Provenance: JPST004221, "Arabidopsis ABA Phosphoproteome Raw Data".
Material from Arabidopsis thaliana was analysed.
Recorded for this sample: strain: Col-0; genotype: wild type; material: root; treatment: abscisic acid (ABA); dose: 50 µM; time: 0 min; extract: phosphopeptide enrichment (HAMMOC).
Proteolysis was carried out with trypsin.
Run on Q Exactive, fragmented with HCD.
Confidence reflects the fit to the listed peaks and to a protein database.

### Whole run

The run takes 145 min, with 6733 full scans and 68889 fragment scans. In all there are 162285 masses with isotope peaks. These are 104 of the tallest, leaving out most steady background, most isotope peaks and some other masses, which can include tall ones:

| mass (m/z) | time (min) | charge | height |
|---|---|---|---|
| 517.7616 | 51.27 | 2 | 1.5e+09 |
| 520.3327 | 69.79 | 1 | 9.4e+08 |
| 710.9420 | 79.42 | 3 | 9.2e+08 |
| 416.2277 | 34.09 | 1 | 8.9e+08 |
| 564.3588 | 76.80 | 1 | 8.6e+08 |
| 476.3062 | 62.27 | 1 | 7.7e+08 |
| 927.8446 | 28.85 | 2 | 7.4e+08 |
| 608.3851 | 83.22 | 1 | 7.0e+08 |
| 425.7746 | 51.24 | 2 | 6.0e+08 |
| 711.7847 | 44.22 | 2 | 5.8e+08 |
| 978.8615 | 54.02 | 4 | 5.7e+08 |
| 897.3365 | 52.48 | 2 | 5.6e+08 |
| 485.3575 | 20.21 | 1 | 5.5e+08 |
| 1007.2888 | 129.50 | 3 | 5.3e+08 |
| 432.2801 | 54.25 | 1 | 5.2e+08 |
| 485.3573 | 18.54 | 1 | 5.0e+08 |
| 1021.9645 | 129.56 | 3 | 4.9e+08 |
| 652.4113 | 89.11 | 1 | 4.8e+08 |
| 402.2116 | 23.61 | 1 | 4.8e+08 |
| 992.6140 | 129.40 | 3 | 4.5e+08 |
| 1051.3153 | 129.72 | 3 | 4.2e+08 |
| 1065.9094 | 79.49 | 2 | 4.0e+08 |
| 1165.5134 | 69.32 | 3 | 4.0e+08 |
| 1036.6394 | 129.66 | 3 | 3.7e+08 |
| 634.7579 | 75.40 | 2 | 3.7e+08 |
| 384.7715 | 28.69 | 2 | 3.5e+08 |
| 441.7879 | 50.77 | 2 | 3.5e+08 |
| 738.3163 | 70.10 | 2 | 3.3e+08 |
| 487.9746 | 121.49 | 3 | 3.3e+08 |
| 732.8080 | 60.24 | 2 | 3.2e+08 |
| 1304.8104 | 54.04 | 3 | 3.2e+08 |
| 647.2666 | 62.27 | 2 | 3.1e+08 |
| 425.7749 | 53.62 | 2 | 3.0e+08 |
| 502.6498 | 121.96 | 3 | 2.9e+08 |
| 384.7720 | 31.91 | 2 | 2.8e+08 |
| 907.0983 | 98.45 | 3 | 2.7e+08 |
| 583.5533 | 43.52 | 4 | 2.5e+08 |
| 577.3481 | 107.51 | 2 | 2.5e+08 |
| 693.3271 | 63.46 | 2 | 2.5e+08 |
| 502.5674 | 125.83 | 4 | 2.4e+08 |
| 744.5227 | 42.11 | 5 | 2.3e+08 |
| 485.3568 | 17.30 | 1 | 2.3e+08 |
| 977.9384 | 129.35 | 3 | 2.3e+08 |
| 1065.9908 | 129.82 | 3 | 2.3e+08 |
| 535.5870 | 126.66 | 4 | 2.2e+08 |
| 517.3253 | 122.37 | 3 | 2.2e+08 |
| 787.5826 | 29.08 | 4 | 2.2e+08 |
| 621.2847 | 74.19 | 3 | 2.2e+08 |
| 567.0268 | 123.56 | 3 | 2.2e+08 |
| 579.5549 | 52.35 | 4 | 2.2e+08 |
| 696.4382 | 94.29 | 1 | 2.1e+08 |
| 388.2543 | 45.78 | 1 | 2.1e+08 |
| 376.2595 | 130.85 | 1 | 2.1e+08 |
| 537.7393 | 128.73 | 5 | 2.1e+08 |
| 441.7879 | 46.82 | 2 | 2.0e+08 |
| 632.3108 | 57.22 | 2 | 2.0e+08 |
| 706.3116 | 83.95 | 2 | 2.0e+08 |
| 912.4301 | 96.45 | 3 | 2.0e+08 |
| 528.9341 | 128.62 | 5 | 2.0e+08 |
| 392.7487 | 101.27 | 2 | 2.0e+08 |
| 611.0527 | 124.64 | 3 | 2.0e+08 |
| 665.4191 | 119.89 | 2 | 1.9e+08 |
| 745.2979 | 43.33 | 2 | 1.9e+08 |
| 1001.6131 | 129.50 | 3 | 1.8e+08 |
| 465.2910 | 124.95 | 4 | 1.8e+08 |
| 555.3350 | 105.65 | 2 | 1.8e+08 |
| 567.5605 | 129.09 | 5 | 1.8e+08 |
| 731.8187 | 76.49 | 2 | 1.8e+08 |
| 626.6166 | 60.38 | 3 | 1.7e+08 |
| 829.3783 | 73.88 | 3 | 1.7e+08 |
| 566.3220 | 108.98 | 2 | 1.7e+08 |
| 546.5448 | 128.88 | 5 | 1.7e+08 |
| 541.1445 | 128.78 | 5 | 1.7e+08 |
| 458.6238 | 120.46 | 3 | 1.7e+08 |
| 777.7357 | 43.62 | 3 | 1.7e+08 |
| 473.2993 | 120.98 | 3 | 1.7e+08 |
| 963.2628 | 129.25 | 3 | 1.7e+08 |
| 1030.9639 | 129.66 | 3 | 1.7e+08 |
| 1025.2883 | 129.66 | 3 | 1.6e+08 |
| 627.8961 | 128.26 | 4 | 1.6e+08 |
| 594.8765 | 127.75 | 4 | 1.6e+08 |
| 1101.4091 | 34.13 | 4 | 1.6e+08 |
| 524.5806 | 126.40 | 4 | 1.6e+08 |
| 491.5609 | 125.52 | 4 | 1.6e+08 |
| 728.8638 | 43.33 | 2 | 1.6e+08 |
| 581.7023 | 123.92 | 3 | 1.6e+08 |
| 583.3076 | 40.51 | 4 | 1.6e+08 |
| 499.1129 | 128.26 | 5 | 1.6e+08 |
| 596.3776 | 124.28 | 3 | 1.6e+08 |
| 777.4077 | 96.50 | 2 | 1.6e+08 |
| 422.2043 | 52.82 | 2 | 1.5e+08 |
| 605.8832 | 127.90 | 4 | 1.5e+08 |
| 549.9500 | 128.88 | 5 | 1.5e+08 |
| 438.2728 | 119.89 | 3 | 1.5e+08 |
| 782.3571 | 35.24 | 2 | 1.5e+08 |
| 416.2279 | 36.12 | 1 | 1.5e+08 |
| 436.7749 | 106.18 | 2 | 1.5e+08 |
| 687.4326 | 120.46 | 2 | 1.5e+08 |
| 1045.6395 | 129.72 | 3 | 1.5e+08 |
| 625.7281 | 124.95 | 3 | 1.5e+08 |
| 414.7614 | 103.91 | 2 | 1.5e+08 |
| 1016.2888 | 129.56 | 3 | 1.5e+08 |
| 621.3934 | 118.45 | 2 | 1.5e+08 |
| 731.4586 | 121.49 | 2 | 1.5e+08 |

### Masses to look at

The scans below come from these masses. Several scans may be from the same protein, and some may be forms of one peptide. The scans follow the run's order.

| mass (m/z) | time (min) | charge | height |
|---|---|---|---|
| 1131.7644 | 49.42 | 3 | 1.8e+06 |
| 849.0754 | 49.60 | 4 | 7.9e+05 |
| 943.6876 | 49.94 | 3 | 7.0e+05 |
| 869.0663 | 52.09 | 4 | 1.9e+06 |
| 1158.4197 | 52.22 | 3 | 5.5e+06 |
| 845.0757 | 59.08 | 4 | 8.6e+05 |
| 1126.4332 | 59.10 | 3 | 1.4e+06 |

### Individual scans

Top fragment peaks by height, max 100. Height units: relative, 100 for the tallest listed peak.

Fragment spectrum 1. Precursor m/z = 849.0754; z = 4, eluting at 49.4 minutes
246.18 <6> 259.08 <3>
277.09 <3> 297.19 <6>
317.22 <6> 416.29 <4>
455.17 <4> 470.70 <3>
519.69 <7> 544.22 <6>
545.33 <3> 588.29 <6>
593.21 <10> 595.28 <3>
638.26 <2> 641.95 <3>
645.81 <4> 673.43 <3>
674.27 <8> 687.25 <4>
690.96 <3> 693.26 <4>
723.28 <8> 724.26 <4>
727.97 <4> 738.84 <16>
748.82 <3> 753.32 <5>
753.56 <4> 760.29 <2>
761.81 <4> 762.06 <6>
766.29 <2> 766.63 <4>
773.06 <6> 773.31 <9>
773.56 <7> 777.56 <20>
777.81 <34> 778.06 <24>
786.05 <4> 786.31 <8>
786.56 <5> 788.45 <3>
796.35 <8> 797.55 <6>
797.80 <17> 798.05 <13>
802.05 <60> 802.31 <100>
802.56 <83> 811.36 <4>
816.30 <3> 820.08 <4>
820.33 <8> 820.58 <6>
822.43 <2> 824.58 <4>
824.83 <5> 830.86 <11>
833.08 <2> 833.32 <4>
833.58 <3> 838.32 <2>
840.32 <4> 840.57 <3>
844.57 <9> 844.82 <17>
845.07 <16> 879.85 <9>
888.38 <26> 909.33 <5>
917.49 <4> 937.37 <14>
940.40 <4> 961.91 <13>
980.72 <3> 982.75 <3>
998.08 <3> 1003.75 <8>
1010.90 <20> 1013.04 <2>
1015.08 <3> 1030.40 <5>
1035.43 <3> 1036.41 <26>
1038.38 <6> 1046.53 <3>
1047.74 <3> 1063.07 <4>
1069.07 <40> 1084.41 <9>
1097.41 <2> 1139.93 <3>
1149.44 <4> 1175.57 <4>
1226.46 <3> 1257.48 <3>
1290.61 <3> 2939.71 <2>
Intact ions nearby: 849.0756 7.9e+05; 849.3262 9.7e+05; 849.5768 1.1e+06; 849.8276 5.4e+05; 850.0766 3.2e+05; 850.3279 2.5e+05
Peptide matches:
* ST[Phospho]PAKNSDSEEM[Oxidation]FDS[Phospho]DGEDEEEDKEVAVK, probability 0.35
* S[Phospho]TPAKNSDSEEM[Oxidation]FDS[Phospho]DGEDEEEDKEVAVK, probability 0.35
* STPAKNS[Phospho]DSEEM[Oxidation]FDS[Phospho]DGEDEEEDKEVAVK, probability 0.20
* STPAKNSDS[Phospho]EEM[Oxidation]FDS[Phospho]DGEDEEEDKEVAVK, probability 0.05
The peaks do not settle the modification site.
Protein: DNA ligase (At4g08310, Q9SUE9)
Matched peaks (best match):
ion	m/z
y2	246.18
y3	317.22
y4	416.29
y5	545.33
y6	673.43
y7	788.45
y8	917.49
y9	1046.53
y10	1175.57
y10^2	588.29
y11	1290.61
y11^2	645.81
y13^2	738.84
y14^2	796.35
y15^2	879.85
y16^2	937.37
y17^2	1010.90
y17^3	674.27
y18^2	1084.41
y18^3	723.28
y19^3	766.29
y21^3	838.32
b10	1097.41
b11	1226.46
b12^2	687.25
y15-H3PO4^2	830.86
y16-H3PO4^2	888.38
y17-H3PO4^2	961.91
y18-H3PO4^2	1035.43
y19-H2O^2	1139.93
b12-H3PO4^2	638.26
p-H3PO4^4	824.58
p-CH4SO^4	833.08
p-H2O^4	844.57
p-NH3^4	844.82
internal PAK	297.19
y19^3 13C	766.63
p-H3PO4^4 13C	824.83
p-NH3^4 13C	845.07

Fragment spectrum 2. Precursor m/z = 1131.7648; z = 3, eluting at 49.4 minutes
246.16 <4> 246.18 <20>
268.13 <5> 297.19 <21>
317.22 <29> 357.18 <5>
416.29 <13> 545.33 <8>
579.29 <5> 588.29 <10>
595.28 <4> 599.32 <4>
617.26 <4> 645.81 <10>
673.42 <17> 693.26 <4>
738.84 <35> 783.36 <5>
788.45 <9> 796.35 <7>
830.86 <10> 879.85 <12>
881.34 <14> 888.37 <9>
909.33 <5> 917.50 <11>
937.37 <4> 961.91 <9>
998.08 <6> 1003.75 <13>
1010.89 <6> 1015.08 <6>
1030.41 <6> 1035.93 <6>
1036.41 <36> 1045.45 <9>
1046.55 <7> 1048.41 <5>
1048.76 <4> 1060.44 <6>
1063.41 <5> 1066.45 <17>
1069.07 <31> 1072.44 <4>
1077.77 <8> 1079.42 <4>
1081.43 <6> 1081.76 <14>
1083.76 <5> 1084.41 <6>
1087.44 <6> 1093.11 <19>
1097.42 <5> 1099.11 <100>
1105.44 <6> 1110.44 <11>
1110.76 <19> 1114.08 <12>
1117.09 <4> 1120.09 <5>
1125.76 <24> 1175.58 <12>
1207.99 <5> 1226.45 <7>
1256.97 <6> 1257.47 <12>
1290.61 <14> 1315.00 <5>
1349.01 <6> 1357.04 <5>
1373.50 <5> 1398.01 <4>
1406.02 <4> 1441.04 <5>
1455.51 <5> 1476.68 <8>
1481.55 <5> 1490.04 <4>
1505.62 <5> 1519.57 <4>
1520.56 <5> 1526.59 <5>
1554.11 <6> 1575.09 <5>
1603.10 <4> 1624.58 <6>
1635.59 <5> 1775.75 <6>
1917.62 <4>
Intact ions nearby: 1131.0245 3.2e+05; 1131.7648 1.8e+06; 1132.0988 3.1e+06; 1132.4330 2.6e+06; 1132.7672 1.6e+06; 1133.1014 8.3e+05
Peptide matches:
* STPAKNS[Phospho]DSEEM[Oxidation]FDS[Phospho]DGEDEEEDKEVAVK, probability 0.99
Protein: DNA ligase (At4g08310, Q9SUE9)
Matched peaks:
ion	m/z
y2	246.18
y3	317.22
y4	416.29
y5	545.33
y6	673.42
y7	788.45
y8	917.50
y10	1175.58
y10^2	588.29
y11	1290.61
y11^2	645.81
y13	1476.68
y13^2	738.84
y14^2	796.35
y15^2	879.85
y16^2	937.37
y17^2	1010.89
y18^2	1084.41
y21^2	1256.97
y27^2	1603.10
y27^3	1069.07
b4	357.18
b6	599.32
b8	881.34
b10	1097.42
b11	1226.45
b12	1373.50
b13	1520.56
b14	1635.59
b16	1917.62
y10-H2O^2	579.29
y15-H3PO4^2	830.86
y16-H3PO4	1775.75
y16-H3PO4^2	888.37
y17-H3PO4^2	961.91
y21-H3PO4^2	1207.99
y23-H3PO4^2	1349.01
y24-H3PO4^2	1406.02
y27-H3PO4^2	1554.11
b3-H2O	268.13
b8-H3PO4	783.36
b26-H3PO4^2	1490.04
b28-H3PO4^2	1575.09
p-H3PO4^3	1099.11
p-H2O^3	1125.76
internal PAK	297.19
internal PAKNS[Phospho]D	693.26
y21^2 13C	1257.47

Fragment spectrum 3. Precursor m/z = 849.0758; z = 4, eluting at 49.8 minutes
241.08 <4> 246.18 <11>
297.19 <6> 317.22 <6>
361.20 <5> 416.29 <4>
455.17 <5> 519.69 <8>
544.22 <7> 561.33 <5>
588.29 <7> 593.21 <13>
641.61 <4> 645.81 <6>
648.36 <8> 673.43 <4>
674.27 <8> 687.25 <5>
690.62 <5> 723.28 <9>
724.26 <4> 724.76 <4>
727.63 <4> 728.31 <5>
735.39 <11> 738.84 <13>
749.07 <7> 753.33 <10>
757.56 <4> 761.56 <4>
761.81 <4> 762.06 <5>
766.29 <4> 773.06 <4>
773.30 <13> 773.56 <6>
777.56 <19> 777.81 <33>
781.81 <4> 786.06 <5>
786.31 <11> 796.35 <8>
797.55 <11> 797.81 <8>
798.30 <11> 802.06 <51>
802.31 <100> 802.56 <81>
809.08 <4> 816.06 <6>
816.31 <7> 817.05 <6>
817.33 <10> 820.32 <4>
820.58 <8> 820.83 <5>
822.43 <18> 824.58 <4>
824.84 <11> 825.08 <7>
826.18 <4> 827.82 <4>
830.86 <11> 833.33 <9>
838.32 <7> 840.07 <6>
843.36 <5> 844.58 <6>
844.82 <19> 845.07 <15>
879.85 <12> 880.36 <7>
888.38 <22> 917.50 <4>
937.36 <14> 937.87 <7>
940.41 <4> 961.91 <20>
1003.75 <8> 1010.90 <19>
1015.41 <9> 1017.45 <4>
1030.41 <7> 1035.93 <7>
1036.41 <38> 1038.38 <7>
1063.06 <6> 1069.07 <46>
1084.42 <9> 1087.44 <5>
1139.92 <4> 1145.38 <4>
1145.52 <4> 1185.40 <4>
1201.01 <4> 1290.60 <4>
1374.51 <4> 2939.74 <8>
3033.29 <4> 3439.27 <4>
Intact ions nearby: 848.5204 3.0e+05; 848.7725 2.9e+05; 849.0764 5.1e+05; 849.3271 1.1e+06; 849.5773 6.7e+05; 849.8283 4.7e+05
Peptide matches:
* ST[Phospho]PAKNSDSEEM[Oxidation]FDS[Phospho]DGEDEEEDKEVAVK, probability 0.35
* S[Phospho]TPAKNSDSEEM[Oxidation]FDS[Phospho]DGEDEEEDKEVAVK, probability 0.30
* STPAKNS[Phospho]DSEEM[Oxidation]FDS[Phospho]DGEDEEEDKEVAVK, probability 0.20
* STPAKNSDS[Phospho]EEM[Oxidation]FDS[Phospho]DGEDEEEDKEVAVK, probability 0.10
The peaks do not settle the modification site.
Protein: DNA ligase (At4g08310, Q9SUE9)
Matched peaks (best match):
ion	m/z
y2	246.18
y3	317.22
y4	416.29
y6	673.43
y8	917.50
y10^2	588.29
y11	1290.60
y11^2	645.81
y13^2	738.84
y14^2	796.35
y15^2	879.85
y16^2	937.36
y17^2	1010.90
y17^3	674.27
y18^2	1084.42
y18^3	723.28
y19^3	766.29
y21^3	838.32
b12^2	687.25
y15-H3PO4^2	830.86
y16-H3PO4^2	888.38
y17-H3PO4^2	961.91
y19-H2O^2	1139.92
p-H3PO4^4	824.58
p-H2O^4	844.58
p-NH3^4	844.82
internal PAK	297.19
p-H3PO4^4 13C	824.84
p-H3PO4^4 13C2	825.08
p-NH3^4 13C	845.07

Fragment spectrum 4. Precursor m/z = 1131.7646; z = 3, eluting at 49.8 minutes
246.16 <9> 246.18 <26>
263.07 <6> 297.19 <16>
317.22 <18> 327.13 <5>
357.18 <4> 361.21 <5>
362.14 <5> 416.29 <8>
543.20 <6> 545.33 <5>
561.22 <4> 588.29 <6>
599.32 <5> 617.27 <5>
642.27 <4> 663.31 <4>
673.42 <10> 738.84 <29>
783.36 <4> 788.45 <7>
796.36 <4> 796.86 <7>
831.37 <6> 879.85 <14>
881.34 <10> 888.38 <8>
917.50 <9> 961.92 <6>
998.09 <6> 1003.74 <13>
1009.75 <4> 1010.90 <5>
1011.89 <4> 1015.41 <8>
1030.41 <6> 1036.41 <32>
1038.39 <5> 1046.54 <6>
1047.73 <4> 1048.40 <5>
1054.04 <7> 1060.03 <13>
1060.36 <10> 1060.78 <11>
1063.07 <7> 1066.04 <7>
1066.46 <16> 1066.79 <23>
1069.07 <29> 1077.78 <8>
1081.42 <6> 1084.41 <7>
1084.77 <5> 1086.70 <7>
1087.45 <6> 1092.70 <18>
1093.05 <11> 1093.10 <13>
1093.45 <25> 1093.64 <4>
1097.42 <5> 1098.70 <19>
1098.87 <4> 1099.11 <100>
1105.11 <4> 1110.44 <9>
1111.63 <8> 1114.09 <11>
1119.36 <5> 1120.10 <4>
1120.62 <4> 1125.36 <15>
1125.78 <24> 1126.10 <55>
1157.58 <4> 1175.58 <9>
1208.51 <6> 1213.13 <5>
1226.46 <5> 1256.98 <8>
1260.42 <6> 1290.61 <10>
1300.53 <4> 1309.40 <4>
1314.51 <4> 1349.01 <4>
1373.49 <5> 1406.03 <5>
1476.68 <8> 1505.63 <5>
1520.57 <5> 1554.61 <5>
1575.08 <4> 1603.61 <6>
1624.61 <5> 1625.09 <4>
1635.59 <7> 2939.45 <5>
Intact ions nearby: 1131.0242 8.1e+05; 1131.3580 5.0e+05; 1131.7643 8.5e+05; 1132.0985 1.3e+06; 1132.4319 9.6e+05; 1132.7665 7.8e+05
The same precursor as scan 2 and at about the same time. Recurring here: that scan's y13, y13^2, y14^2, y15^2, y17^2, y18^2, y21^2 and y27^3.
Peptide matches:
* STPAKNS[Phospho]DSEEM[Oxidation]FDS[Phospho]DGEDEEEDKEVAVK, probability 0.99
Protein: DNA ligase (At4g08310, Q9SUE9)
Matched peaks:
ion	m/z
y2	246.18
y3	317.22
y4	416.29
y5	545.33
y6	673.42
y7	788.45
y8	917.50
y9	1046.54
y10	1175.58
y10^2	588.29
y11	1290.61
y13	1476.68
y13^2	738.84
y14^2	796.36
y15^2	879.85
y17^2	1010.90
y18^2	1084.41
y21^2	1256.98
y22^2	1314.51
y27^3	1069.07
b4	357.18
b6	599.32
b8	881.34
b10	1097.42
b11	1226.46
b12	1373.49
b13	1520.57
b14	1635.59
y10-H2O	1157.58
y16-H3PO4^2	888.38
y17-H3PO4^2	961.92
y23-H3PO4^2	1349.01
y24-H3PO4^2	1406.03
b8-H3PO4	783.36
b28-H3PO4^2	1575.08
p-H3PO4^3	1099.11
p-NH3^3	1126.10
internal PAK	297.19
y14^2 13C	796.86

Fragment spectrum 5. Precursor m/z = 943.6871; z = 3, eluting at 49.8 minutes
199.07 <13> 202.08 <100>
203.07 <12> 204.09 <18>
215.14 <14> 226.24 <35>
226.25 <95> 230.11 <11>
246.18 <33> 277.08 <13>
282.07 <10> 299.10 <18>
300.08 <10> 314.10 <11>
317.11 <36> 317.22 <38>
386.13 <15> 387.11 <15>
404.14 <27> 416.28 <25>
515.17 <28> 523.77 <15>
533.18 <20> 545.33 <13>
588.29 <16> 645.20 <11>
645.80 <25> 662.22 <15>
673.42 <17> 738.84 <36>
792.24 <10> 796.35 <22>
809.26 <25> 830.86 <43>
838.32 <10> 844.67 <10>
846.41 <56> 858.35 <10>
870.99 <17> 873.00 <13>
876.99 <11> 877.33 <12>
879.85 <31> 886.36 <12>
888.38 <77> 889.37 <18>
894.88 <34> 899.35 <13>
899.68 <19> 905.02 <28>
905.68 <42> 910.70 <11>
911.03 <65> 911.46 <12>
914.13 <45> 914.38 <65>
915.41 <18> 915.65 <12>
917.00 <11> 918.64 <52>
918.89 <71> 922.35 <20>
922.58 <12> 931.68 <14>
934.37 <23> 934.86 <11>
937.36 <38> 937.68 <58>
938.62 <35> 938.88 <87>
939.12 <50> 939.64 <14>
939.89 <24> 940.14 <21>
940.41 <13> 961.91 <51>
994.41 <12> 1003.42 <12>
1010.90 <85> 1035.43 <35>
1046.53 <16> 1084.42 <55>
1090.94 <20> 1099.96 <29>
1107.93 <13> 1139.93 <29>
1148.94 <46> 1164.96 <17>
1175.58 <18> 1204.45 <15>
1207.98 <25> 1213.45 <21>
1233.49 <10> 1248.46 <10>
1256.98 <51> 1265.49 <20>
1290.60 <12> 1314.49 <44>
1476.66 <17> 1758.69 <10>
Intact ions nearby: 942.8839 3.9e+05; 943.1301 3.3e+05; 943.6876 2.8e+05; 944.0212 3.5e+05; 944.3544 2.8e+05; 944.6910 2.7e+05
Compared with scan 4, this peptide measures about 564.23 Da lighter. The peaks in common include that scan's y13, y13^2, y14^2, y15^2, y17^2, y18^2, y21^2 and y22^2. Moved by the same mass: that scan's b8 to 317.11 (b3 here), b10 to 533.18 (b5 here), b11 to 662.22 (b6 here), b12 to 809.26 (b7 here).
Peptide matches:
* NSDSEEM[Oxidation]FDS[Phospho]DGEDEEEDKEVAVK, probability 0.99
Protein: DNA ligase (At4g08310, Q9SUE9)
Matched peaks:
ion	m/z
y2	246.18
y3	317.22
y4	416.28
y5	545.33
y6	673.42
y9	1046.53
y9^2	523.77
y10	1175.58
y10^2	588.29
y11	1290.60
y11^2	645.80
y13	1476.66
y13^2	738.84
y14^2	796.35
y15	1758.69
y15^2	879.85
y16^2	937.36
y17^2	1010.90
y18^2	1084.42
y19^2	1148.94
y20^2	1213.45
y21^2	1256.98
y21^3	838.32
y22^2	1314.49
b2	202.08
b3	317.11
b4	404.14
b5	533.18
b6	662.22
b7	809.26
y15-H3PO4^2	830.86
y16-H3PO4^2	888.38
y17-H3PO4^2	961.91
y18-H3PO4^2	1035.43
y19-H3PO4^2	1099.96
y19-H2O^2	1139.93
y20-H2O^2	1204.45
y21-H3PO4^2	1207.98
y21-NH3^2	1248.46
y22-H3PO4^2	1265.49
b3-H2O	299.10
b3-NH3	300.08
b4-H2O	386.13
b4-NH3	387.11
b5-H2O	515.17
b6-NH3	645.20
b7-NH3	792.24
p-H3PO4^3	911.03
p-CH4SO^3	922.35
p-H2O^3	937.68
internal SD	203.07
internal EM[Oxidation]	277.08

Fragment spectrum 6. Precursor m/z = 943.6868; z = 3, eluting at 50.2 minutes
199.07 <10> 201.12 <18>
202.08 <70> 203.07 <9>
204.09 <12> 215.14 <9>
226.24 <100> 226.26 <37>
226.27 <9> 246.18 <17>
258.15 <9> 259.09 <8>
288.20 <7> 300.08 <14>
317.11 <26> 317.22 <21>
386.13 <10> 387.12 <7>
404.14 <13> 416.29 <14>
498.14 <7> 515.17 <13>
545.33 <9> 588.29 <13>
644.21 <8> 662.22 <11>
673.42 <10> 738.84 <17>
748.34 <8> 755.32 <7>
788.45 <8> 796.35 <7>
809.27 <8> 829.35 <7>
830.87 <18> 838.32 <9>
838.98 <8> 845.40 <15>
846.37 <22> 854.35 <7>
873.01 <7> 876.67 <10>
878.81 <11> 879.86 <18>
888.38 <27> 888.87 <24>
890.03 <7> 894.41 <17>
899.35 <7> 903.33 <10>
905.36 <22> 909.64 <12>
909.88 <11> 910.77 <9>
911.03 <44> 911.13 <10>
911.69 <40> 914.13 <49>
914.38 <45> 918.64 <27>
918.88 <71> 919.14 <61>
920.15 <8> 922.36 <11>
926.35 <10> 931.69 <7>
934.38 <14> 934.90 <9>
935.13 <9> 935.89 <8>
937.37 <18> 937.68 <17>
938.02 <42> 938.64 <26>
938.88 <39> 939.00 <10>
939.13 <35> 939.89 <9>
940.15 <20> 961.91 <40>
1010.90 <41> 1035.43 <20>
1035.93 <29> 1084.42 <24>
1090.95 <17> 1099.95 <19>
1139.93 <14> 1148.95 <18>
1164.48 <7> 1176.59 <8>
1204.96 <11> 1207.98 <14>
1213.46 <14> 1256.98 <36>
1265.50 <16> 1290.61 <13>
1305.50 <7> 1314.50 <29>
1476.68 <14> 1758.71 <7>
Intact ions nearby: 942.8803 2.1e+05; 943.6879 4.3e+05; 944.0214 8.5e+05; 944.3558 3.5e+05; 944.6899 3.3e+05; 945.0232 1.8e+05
Same precursor as scan 5 and at about the same time. Recurring here: that scan's y16^2, y17^2, y18^2, y19^2, y20^2, y21^2, y21^3 and y22^2.
Peptide matches:
* NSDSEEM[Oxidation]FDS[Phospho]DGEDEEEDKEVAVK, probability 0.99
Protein: DNA ligase (At4g08310, Q9SUE9)
Matched peaks:
ion	m/z
y2	246.18
y3	317.22
y4	416.29
y5	545.33
y6	673.42
y7	788.45
y10^2	588.29
y11	1290.61
y13	1476.68
y13^2	738.84
y14^2	796.35
y15	1758.71
y15^2	879.86
y16^2	937.37
y17^2	1010.90
y18^2	1084.42
y19^2	1148.95
y20^2	1213.46
y21^2	1256.98
y21^3	838.32
y22^2	1314.50
y22^3	876.67
b2	202.08
b3	317.11
b4	404.14
b6	662.22
b7	809.27
y15-H3PO4^2	830.87
y16-H3PO4^2	888.38
y17-H3PO4^2	961.91
y18-H3PO4^2	1035.43
y19-H3PO4^2	1099.95
y19-H2O^2	1139.93
y20-H3PO4^2	1164.48
y20-NH3^2	1204.96
y21-H3PO4^2	1207.98
y22-H3PO4^2	1265.50
y22-H2O^2	1305.50
b3-NH3	300.08
b4-H2O	386.13
b4-NH3	387.12
b5-H2O	515.17
b6-H2O	644.21
p-H3PO4^3	911.03
p-CH4SO^3	922.36
p-H2O^3	937.68
p-NH3^3	938.02
internal SD	203.07
internal KE	258.15
internal EE	259.09

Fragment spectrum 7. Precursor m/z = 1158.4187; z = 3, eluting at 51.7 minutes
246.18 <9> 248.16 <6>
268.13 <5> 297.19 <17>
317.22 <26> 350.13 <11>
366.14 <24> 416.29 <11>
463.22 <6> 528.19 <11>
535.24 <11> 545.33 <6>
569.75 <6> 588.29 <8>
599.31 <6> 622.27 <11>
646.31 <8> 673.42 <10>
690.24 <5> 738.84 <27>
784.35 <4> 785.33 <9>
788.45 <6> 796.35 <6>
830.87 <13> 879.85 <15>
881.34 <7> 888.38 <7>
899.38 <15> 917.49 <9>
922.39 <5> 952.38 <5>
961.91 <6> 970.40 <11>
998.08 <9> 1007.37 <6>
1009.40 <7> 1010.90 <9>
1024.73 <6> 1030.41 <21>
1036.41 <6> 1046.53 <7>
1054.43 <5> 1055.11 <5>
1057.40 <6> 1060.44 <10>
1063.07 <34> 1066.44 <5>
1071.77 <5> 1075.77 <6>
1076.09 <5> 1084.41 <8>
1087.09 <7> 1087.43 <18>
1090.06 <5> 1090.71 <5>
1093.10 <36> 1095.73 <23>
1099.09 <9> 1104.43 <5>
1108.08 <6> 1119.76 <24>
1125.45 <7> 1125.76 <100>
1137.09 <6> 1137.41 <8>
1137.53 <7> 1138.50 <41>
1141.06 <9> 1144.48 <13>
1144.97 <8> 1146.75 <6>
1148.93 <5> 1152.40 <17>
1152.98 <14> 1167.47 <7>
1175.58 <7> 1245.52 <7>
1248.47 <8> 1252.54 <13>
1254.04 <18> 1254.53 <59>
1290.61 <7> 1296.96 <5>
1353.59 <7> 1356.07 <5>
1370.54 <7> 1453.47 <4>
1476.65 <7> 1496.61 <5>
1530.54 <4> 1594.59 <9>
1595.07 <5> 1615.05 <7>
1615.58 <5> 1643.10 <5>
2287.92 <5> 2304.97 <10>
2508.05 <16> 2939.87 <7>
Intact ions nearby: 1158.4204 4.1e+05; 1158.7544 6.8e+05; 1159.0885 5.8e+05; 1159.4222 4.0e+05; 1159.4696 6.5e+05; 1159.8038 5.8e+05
Against scan 2, the neutral mass is about 79.96 Da heavier. Shared peaks include that scan's y10^2, y11, y13, y13^2, y14^2, y15^2, y17^2 and y18^2. Moved by the same mass, divided by the ion's charge: that scan's b12 to 1453.47, y21^2 to 1296.96, y27^3 to 1095.73.
Peptide matches:
* STPAKNS[Phospho]DS[Phospho]EEM[Oxidation]FDS[Phospho]DGEDEEEDKEVAVK, probability 0.85
* ST[Phospho]PAKNSDS[Phospho]EEM[Oxidation]FDS[Phospho]DGEDEEEDKEVAVK, probability 0.05
The peaks do not settle the modification site.
Protein: DNA ligase (At4g08310, Q9SUE9)
Matched peaks (best match):
ion	m/z
y2	246.18
y3	317.22
y4	416.29
y5	545.33
y6	673.42
y7	788.45
y8	917.49
y9	1046.53
y10	1175.58
y10^2	588.29
y11	1290.61
y13	1476.65
y13^2	738.84
y14^2	796.35
y15^2	879.85
y17^2	1010.90
y18^2	1084.41
y19^2	1148.93
y21^2	1296.96
y27^3	1095.73
b6	599.31
b8	881.34
b12	1453.47
y15-H3PO4^2	830.87
y16-H3PO4^2	888.38
y17-H3PO4^2	961.91
b3-H2O	268.13
p-H3PO4^3	1125.76
p-H2O^3	1152.40
internal PAK	297.19

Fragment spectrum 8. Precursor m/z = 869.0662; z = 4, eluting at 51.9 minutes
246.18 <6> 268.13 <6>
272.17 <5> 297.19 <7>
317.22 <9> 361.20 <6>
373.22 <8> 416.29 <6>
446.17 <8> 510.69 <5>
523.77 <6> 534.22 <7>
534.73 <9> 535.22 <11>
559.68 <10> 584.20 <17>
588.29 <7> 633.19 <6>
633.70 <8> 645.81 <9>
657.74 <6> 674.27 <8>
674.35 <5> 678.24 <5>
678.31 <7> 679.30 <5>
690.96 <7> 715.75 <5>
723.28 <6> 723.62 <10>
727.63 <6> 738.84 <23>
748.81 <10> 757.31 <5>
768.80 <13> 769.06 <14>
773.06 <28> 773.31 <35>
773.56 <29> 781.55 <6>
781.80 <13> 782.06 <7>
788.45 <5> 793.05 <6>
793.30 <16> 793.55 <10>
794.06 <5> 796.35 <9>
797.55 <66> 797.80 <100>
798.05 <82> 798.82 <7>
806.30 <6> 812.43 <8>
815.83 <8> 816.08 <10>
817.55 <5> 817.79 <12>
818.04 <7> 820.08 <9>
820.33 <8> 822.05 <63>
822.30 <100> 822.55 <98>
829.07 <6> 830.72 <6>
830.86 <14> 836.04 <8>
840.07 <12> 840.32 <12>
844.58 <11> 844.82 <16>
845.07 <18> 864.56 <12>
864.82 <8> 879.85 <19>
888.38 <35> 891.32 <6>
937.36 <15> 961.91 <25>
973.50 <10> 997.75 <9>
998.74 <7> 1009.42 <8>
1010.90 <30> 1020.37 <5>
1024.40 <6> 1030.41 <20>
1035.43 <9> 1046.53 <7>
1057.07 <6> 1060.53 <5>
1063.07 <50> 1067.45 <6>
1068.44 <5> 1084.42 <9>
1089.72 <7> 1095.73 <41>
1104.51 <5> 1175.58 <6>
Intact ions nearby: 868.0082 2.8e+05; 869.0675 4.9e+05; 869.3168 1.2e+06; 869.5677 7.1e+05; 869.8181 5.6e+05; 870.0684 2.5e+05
Peptide matches:
* ST[Phospho]PAKNSDS[Phospho]EEM[Oxidation]FDS[Phospho]DGEDEEEDKEVAVK, probability 0.25
* ST[Phospho]PAKNS[Phospho]DSEEM[Oxidation]FDS[Phospho]DGEDEEEDKEVAVK, probability 0.20
* STPAKNS[Phospho]DS[Phospho]EEM[Oxidation]FDS[Phospho]DGEDEEEDKEVAVK, probability 0.20
* S[Phospho]TPAKNS[Phospho]DSEEM[Oxidation]FDS[Phospho]DGEDEEEDKEVAVK, probability 0.10
The peaks do not settle the modification site.
Protein: DNA ligase (At4g08310, Q9SUE9), if the peptide is right
Matched peaks (best match):
ion	m/z
y2	246.18
y3	317.22
y4	416.29
y7	788.45
y9	1046.53
y9^2	523.77
y10	1175.58
y10^2	588.29
y11^2	645.81
y13^2	738.84
y14^2	796.35
y15^2	879.85
y16^2	937.36
y17^2	1010.90
y17^3	674.27
y18^2	1084.42
y18^3	723.28
y15-H3PO4^2	830.86
y16-H3PO4^2	888.38
y17-H3PO4^2	961.91
y18-H3PO4^2	1035.43
b3-H3PO4	268.13
b12-H3PO4^2	678.24
p-H3PO4^4	844.58
p-H2O^4	864.56
internal PAK	297.19
y18^3 13C	723.62
p-H3PO4^4 13C	844.82
p-H3PO4^4 13C2	845.07
p-H2O^4 13C	864.82

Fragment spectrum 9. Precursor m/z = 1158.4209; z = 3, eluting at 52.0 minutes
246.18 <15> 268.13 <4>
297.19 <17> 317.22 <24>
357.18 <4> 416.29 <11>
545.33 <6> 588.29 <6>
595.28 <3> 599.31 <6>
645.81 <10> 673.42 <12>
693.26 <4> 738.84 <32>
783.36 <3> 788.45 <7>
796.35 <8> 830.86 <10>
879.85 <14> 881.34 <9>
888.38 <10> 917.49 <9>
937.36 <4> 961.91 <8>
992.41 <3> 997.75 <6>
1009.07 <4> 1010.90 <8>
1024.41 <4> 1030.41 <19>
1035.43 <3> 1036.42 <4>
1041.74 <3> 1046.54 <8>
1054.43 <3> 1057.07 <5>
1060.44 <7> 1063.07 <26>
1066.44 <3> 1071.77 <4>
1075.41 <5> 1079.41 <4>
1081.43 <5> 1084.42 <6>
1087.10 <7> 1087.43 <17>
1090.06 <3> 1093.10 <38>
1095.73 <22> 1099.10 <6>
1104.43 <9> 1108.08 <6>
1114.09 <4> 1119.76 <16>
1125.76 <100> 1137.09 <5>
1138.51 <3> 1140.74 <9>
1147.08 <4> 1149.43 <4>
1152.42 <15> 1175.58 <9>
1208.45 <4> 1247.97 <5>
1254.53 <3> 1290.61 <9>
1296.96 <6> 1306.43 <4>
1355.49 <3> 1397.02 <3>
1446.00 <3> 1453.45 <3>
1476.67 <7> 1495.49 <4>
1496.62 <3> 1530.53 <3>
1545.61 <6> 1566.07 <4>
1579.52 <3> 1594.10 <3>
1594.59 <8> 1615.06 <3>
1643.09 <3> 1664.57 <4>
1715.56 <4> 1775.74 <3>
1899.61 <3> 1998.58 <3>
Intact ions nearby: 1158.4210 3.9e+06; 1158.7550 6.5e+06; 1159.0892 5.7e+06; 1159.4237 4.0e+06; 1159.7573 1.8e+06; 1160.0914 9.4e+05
The same precursor as scan 7 and at about the same time. Recurring here: that scan's y13, y13^2, y14^2, y15^2, y17^2, y18^2, y21^2 and y27^3.
Peptide matches:
* STPAKNS[Phospho]DS[Phospho]EEM[Oxidation]FDS[Phospho]DGEDEEEDKEVAVK, probability 0.98
Protein: DNA ligase (At4g08310, Q9SUE9)
Matched peaks:
ion	m/z
y2	246.18
y3	317.22
y4	416.29
y5	545.33
y6	673.42
y7	788.45
y8	917.49
y9	1046.54
y10	1175.58
y10^2	588.29
y11	1290.61
y11^2	645.81
y13	1476.67
y13^2	738.84
y14^2	796.35
y15^2	879.85
y16^2	937.36
y17^2	1010.90
y18^2	1084.42
y21^2	1296.96
y27^2	1643.09
y27^3	1095.73
b4	357.18
b6	599.31
b8	881.34
b11	1306.43
b12	1453.45
b14	1715.56
y15-H3PO4^2	830.86
y16-H3PO4	1775.74
y16-H3PO4^2	888.38
y17-H3PO4^2	961.91
y18-H3PO4^2	1035.43
y18-H2O^2	1075.41
y21-H3PO4^2	1247.97
y24-H3PO4^2	1446.00
y27-H3PO4^2	1594.10
b3-H2O	268.13
b8-H3PO4	783.36
b10-H3PO4	1079.41
b11-H3PO4	1208.45
b12-H3PO4	1355.49
b16-H3PO4	1899.61
p-H3PO4^3	1125.76
p-CH4SO^3	1137.09
p-H2O^3	1152.42
internal PAK	297.19
internal PAKNS[Phospho]D	693.26
y27-H3PO4^2 13C	1594.59

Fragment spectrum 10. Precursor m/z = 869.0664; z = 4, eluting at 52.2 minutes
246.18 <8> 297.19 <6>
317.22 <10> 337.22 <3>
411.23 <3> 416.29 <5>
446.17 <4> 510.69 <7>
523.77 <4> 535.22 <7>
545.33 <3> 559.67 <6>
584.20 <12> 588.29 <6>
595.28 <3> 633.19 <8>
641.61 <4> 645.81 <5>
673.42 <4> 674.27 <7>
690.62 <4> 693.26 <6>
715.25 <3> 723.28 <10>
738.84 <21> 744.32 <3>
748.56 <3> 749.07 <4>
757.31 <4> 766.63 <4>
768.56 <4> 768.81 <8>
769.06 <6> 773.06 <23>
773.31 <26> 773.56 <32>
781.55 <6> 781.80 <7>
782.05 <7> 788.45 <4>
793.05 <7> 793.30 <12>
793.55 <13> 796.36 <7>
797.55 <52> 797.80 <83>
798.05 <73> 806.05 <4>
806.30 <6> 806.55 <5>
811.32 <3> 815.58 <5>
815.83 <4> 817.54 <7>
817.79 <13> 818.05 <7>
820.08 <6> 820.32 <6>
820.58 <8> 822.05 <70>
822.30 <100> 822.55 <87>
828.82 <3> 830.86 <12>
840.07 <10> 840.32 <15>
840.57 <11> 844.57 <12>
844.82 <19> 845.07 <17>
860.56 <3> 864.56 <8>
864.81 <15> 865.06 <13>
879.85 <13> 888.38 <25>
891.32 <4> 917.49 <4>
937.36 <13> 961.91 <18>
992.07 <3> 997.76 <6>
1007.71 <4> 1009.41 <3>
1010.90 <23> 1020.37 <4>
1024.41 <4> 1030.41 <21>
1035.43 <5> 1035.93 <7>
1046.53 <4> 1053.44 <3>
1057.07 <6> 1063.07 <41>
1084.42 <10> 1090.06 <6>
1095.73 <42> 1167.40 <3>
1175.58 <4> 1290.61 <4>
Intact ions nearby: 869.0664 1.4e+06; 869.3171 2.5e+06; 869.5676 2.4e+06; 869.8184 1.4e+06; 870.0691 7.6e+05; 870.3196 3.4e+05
Peptide matches:
* S[Phospho]T[Phospho]PAKNSDSEEM[Oxidation]FDS[Phospho]DGEDEEEDKEVAVK, probability 0.20
* ST[Phospho]PAKNS[Phospho]DSEEM[Oxidation]FDS[Phospho]DGEDEEEDKEVAVK, probability 0.20
* S[Phospho]TPAKNS[Phospho]DSEEM[Oxidation]FDS[Phospho]DGEDEEEDKEVAVK, probability 0.15
* ST[Phospho]PAKNSDS[Phospho]EEM[Oxidation]FDS[Phospho]DGEDEEEDKEVAVK, probability 0.15
The peaks do not settle the modification site.
Protein: DNA ligase (At4g08310, Q9SUE9), if the peptide is right
Matched peaks (best match):
ion	m/z
y2	246.18
y3	317.22
y4	416.29
y5	545.33
y6	673.42
y6^2	337.22
y7	788.45
y8	917.49
y9	1046.53
y9^2	523.77
y10	1175.58
y10^2	588.29
y11	1290.61
y11^2	645.81
y13^2	738.84
y14^2	796.36
y15^2	879.85
y16^2	937.36
y17^2	1010.90
y17^3	674.27
y18^2	1084.42
y18^3	723.28
y15-H3PO4^2	830.86
y16-H3PO4^2	888.38
y17-H3PO4^2	961.91
y18-H3PO4^2	1035.43
p-H3PO4^4	844.57
p-H2O^4	864.56
p-NH3^4	864.81
internal PAK	297.19
internal PAKN	411.23
p-H3PO4^4 13C	844.82
p-H3PO4^4 13C2	845.07
p-NH3^4 13C	865.06
y18-H3PO4^2 13C	1035.93

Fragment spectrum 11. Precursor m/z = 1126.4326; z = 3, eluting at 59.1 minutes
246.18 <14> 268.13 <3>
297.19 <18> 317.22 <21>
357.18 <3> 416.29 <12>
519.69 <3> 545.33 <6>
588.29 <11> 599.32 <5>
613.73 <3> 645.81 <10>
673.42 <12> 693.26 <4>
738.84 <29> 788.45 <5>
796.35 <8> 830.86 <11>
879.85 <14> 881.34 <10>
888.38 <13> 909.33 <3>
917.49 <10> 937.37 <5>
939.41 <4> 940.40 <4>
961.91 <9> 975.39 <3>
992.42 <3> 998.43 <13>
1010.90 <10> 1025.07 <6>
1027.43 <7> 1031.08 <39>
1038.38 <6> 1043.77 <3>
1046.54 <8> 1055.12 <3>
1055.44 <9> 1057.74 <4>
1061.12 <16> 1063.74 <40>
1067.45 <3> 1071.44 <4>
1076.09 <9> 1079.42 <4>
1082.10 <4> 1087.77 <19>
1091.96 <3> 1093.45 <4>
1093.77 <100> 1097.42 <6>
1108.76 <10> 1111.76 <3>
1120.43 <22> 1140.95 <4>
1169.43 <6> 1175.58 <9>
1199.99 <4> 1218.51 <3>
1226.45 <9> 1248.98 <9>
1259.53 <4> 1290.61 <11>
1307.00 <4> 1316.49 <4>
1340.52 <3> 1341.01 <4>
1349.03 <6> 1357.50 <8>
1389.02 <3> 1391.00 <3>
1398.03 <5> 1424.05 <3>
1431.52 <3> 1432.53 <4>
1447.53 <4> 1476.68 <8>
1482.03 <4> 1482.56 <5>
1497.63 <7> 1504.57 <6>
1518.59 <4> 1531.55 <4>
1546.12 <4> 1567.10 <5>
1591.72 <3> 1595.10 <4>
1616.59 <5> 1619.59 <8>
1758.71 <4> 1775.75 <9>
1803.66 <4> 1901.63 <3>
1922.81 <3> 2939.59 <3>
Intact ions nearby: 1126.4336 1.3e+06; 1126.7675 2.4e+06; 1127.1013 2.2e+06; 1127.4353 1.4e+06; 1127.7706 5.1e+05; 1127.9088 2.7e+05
Compared with scan 4, this peptide measures about 16.00 Da lighter. The peaks in common include scan 4's y10, y10^2, y11, y13, y13^2, y14^2, y15^2 and y17^2. Moved by the same mass, divided by the ion's charge: that scan's b12 to 1357.50, b13 to 1504.57, b14 to 1619.59, y21^2 to 1248.98, y27^3 to 1063.74.
Peptide matches:
* STPAKNS[Phospho]DSEEMFDS[Phospho]DGEDEEEDKEVAVK, probability 0.99
Protein: DNA ligase (At4g08310, Q9SUE9)
Matched peaks:
ion	m/z
y2	246.18
y3	317.22
y4	416.29
y5	545.33
y6	673.42
y7	788.45
y8	917.49
y9	1046.54
y10	1175.58
y10^2	588.29
y11	1290.61
y11^2	645.81
y13	1476.68
y13^2	738.84
y14^2	796.35
y15	1758.71
y15^2	879.85
y16^2	937.37
y17^2	1010.90
y19^2	1140.95
y21^2	1248.98
y27^2	1595.10
y27^3	1063.74
b4	357.18
b6	599.32
b8	881.34
b10	1097.42
b11	1226.45
b11^2	613.73
b12	1357.50
b13	1504.57
b14	1619.59
b16	1901.63
y15-H3PO4^2	830.86
y16-H3PO4	1775.75
y16-H3PO4^2	888.38
y17-H3PO4	1922.81
y17-H3PO4^2	961.91
y18-H3PO4^2	1027.43
y19-H3PO4^2	1091.96
y21-H3PO4^2	1199.99
y23-H3PO4^2	1341.01
y24-H3PO4^2	1398.03
y27-H3PO4^2	1546.12
b3-H2O	268.13
b12-H3PO4	1259.53
b16-H3PO4	1803.66
b25-H3PO4^2	1432.53
b28-H3PO4^2	1567.10
p-H3PO4^3	1093.77
p-H2O^3	1120.43
internal PAK	297.19
internal PAKNS[Phospho]D	693.26

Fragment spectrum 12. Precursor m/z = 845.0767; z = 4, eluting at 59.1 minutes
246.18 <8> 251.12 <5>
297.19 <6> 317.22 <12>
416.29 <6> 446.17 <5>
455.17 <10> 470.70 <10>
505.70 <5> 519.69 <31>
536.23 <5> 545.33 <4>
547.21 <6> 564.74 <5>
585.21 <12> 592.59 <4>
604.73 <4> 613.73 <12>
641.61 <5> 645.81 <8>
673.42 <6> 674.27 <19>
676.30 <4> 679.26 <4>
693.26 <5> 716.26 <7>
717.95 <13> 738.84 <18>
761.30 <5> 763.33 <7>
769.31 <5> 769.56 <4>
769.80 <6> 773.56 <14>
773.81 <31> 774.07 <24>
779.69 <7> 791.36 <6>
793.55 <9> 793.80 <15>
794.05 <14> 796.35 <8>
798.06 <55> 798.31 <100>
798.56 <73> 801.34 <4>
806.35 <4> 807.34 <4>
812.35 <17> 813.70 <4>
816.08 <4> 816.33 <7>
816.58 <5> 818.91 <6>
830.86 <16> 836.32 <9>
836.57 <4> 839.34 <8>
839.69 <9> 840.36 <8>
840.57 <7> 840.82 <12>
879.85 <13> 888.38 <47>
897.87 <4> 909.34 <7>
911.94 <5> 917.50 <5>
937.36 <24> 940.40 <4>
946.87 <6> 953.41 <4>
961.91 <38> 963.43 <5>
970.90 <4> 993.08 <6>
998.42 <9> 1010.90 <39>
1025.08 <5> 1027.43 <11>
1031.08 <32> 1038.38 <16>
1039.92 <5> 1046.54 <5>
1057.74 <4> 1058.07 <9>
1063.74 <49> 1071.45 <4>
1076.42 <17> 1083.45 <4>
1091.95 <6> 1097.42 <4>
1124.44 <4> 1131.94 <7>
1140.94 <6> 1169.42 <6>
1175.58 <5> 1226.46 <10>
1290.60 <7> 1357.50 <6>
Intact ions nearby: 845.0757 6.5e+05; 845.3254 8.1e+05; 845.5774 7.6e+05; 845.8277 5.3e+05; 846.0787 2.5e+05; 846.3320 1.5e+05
Peptide matches:
* ST[Phospho]PAKNSDSEEMFDS[Phospho]DGEDEEEDKEVAVK, probability 0.35
* S[Phospho]TPAKNSDSEEMFDS[Phospho]DGEDEEEDKEVAVK, probability 0.30
* STPAKNS[Phospho]DSEEMFDS[Phospho]DGEDEEEDKEVAVK, probability 0.25
* STPAKNSDS[Phospho]EEMFDS[Phospho]DGEDEEEDKEVAVK, probability 0.10
The peaks do not settle the modification site.
Protein: DNA ligase (At4g08310, Q9SUE9)
Matched peaks (best match):
ion	m/z
y2	246.18
y3	317.22
y4	416.29
y5	545.33
y6	673.42
y8	917.50
y9	1046.54
y10	1175.58
y11	1290.60
y11^2	645.81
y13^2	738.84
y14^2	796.35
y15^2	879.85
y16^2	937.36
y17^2	1010.90
y17^3	674.27
y18^2	1076.42
y18^3	717.95
y19^2	1140.94
b10	1097.42
b11	1226.46
b11^2	613.73
b12	1357.50
b12^2	679.26
y15-H3PO4^2	830.86
y16-H3PO4^2	888.38
y17-H3PO4^2	961.91
y18-H3PO4^2	1027.43
y19-H3PO4^2	1091.95
y19-H2O^2	1131.94
b11-H3PO4^2	564.74
b11-H2O^2	604.73
p-H2O^4	840.57
p-NH3^4	840.82
internal PAK	297.19

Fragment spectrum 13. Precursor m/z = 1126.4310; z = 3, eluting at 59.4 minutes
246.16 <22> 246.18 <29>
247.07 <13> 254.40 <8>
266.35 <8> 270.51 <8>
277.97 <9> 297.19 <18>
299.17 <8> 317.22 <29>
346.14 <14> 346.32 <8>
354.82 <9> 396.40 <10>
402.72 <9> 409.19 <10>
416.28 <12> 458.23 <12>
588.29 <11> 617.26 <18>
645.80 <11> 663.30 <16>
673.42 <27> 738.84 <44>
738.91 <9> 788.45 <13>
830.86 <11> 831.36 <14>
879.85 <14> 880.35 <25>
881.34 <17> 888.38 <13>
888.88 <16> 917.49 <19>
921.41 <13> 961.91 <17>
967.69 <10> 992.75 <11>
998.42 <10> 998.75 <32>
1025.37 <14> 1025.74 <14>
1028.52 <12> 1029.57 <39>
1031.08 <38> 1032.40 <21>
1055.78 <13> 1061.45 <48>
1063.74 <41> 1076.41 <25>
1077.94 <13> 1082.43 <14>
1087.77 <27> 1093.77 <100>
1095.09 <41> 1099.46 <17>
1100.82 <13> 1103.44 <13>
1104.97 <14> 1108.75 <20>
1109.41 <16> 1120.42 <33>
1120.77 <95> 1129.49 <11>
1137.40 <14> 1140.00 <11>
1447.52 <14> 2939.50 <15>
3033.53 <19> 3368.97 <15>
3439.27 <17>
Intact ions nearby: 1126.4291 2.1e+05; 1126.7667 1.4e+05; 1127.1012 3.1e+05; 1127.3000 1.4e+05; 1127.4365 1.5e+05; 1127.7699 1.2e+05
Peptide matches:
* ST[Phospho]PAKNSDSEEMFDS[Phospho]DGEDEEEDKEVAVK, probability 0.45
* S[Phospho]TPAKNSDSEEMFDS[Phospho]DGEDEEEDKEVAVK, probability 0.40
* STPAKNS[Phospho]DSEEMFDS[Phospho]DGEDEEEDKEVAVK, probability 0.15
The peaks do not settle the modification site.
Protein: DNA ligase (At4g08310, Q9SUE9)
Matched peaks (best match):
ion	m/z
y2	246.18
y3	317.22
y4	416.28
y6	673.42
y7	788.45
y8	917.49
y10^2	588.29
y11^2	645.80
y13^2	738.84
y15^2	879.85
y18^2	1076.41
b8	881.34
y9-H2O	1028.52
y15-H3PO4^2	830.86
y16-H3PO4^2	888.38
y17-H3PO4^2	961.91
p-H3PO4^3	1093.77
p-H2O^3	1120.42
p-NH3^3	1120.77
internal PAK	297.19
y15-H3PO4^2 13C	831.36
y15^2 13C	880.35
y16-H3PO4^2 13C	888.88

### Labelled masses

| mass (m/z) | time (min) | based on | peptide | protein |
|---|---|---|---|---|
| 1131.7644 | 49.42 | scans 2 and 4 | STPAKNS[Phospho]DSEEM[Oxidation]FDS[Phospho]DGEDEEEDKEVAVK | DNA ligase (Q9SUE9) |
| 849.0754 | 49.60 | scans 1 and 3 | ST[Phospho]PAKNSDSEEM[Oxidation]FDS[Phospho]DGEDEEEDKEVAVK (site uncertain) | DNA ligase (Q9SUE9) |
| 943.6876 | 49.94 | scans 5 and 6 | NSDSEEM[Oxidation]FDS[Phospho]DGEDEEEDKEVAVK | DNA ligase (Q9SUE9) |
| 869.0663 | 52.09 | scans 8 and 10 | ST[Phospho]PAKNSDS[Phospho]EEM[Oxidation]FDS[Phospho]DGEDEEEDKEVAVK (only a guess) | DNA ligase (Q9SUE9), if the peptide is right |
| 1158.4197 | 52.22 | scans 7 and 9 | STPAKNS[Phospho]DS[Phospho]EEM[Oxidation]FDS[Phospho]DGEDEEEDKEVAVK | DNA ligase (Q9SUE9) |
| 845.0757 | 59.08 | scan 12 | ST[Phospho]PAKNSDSEEMFDS[Phospho]DGEDEEEDKEVAVK (site uncertain) | DNA ligase (Q9SUE9) |
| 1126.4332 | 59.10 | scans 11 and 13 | STPAKNS[Phospho]DSEEMFDS[Phospho]DGEDEEEDKEVAVK | DNA ligase (Q9SUE9) |

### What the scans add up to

- Scans 1, 2, 3, 4, 5, 6, 7, 9, 11, 12 and 13: 2 peptides of DNA ligase (At4g08310, Q9SUE9). These scans cover residues 252-280 of its 504 residues. Scans 8 and 10 may belong here too.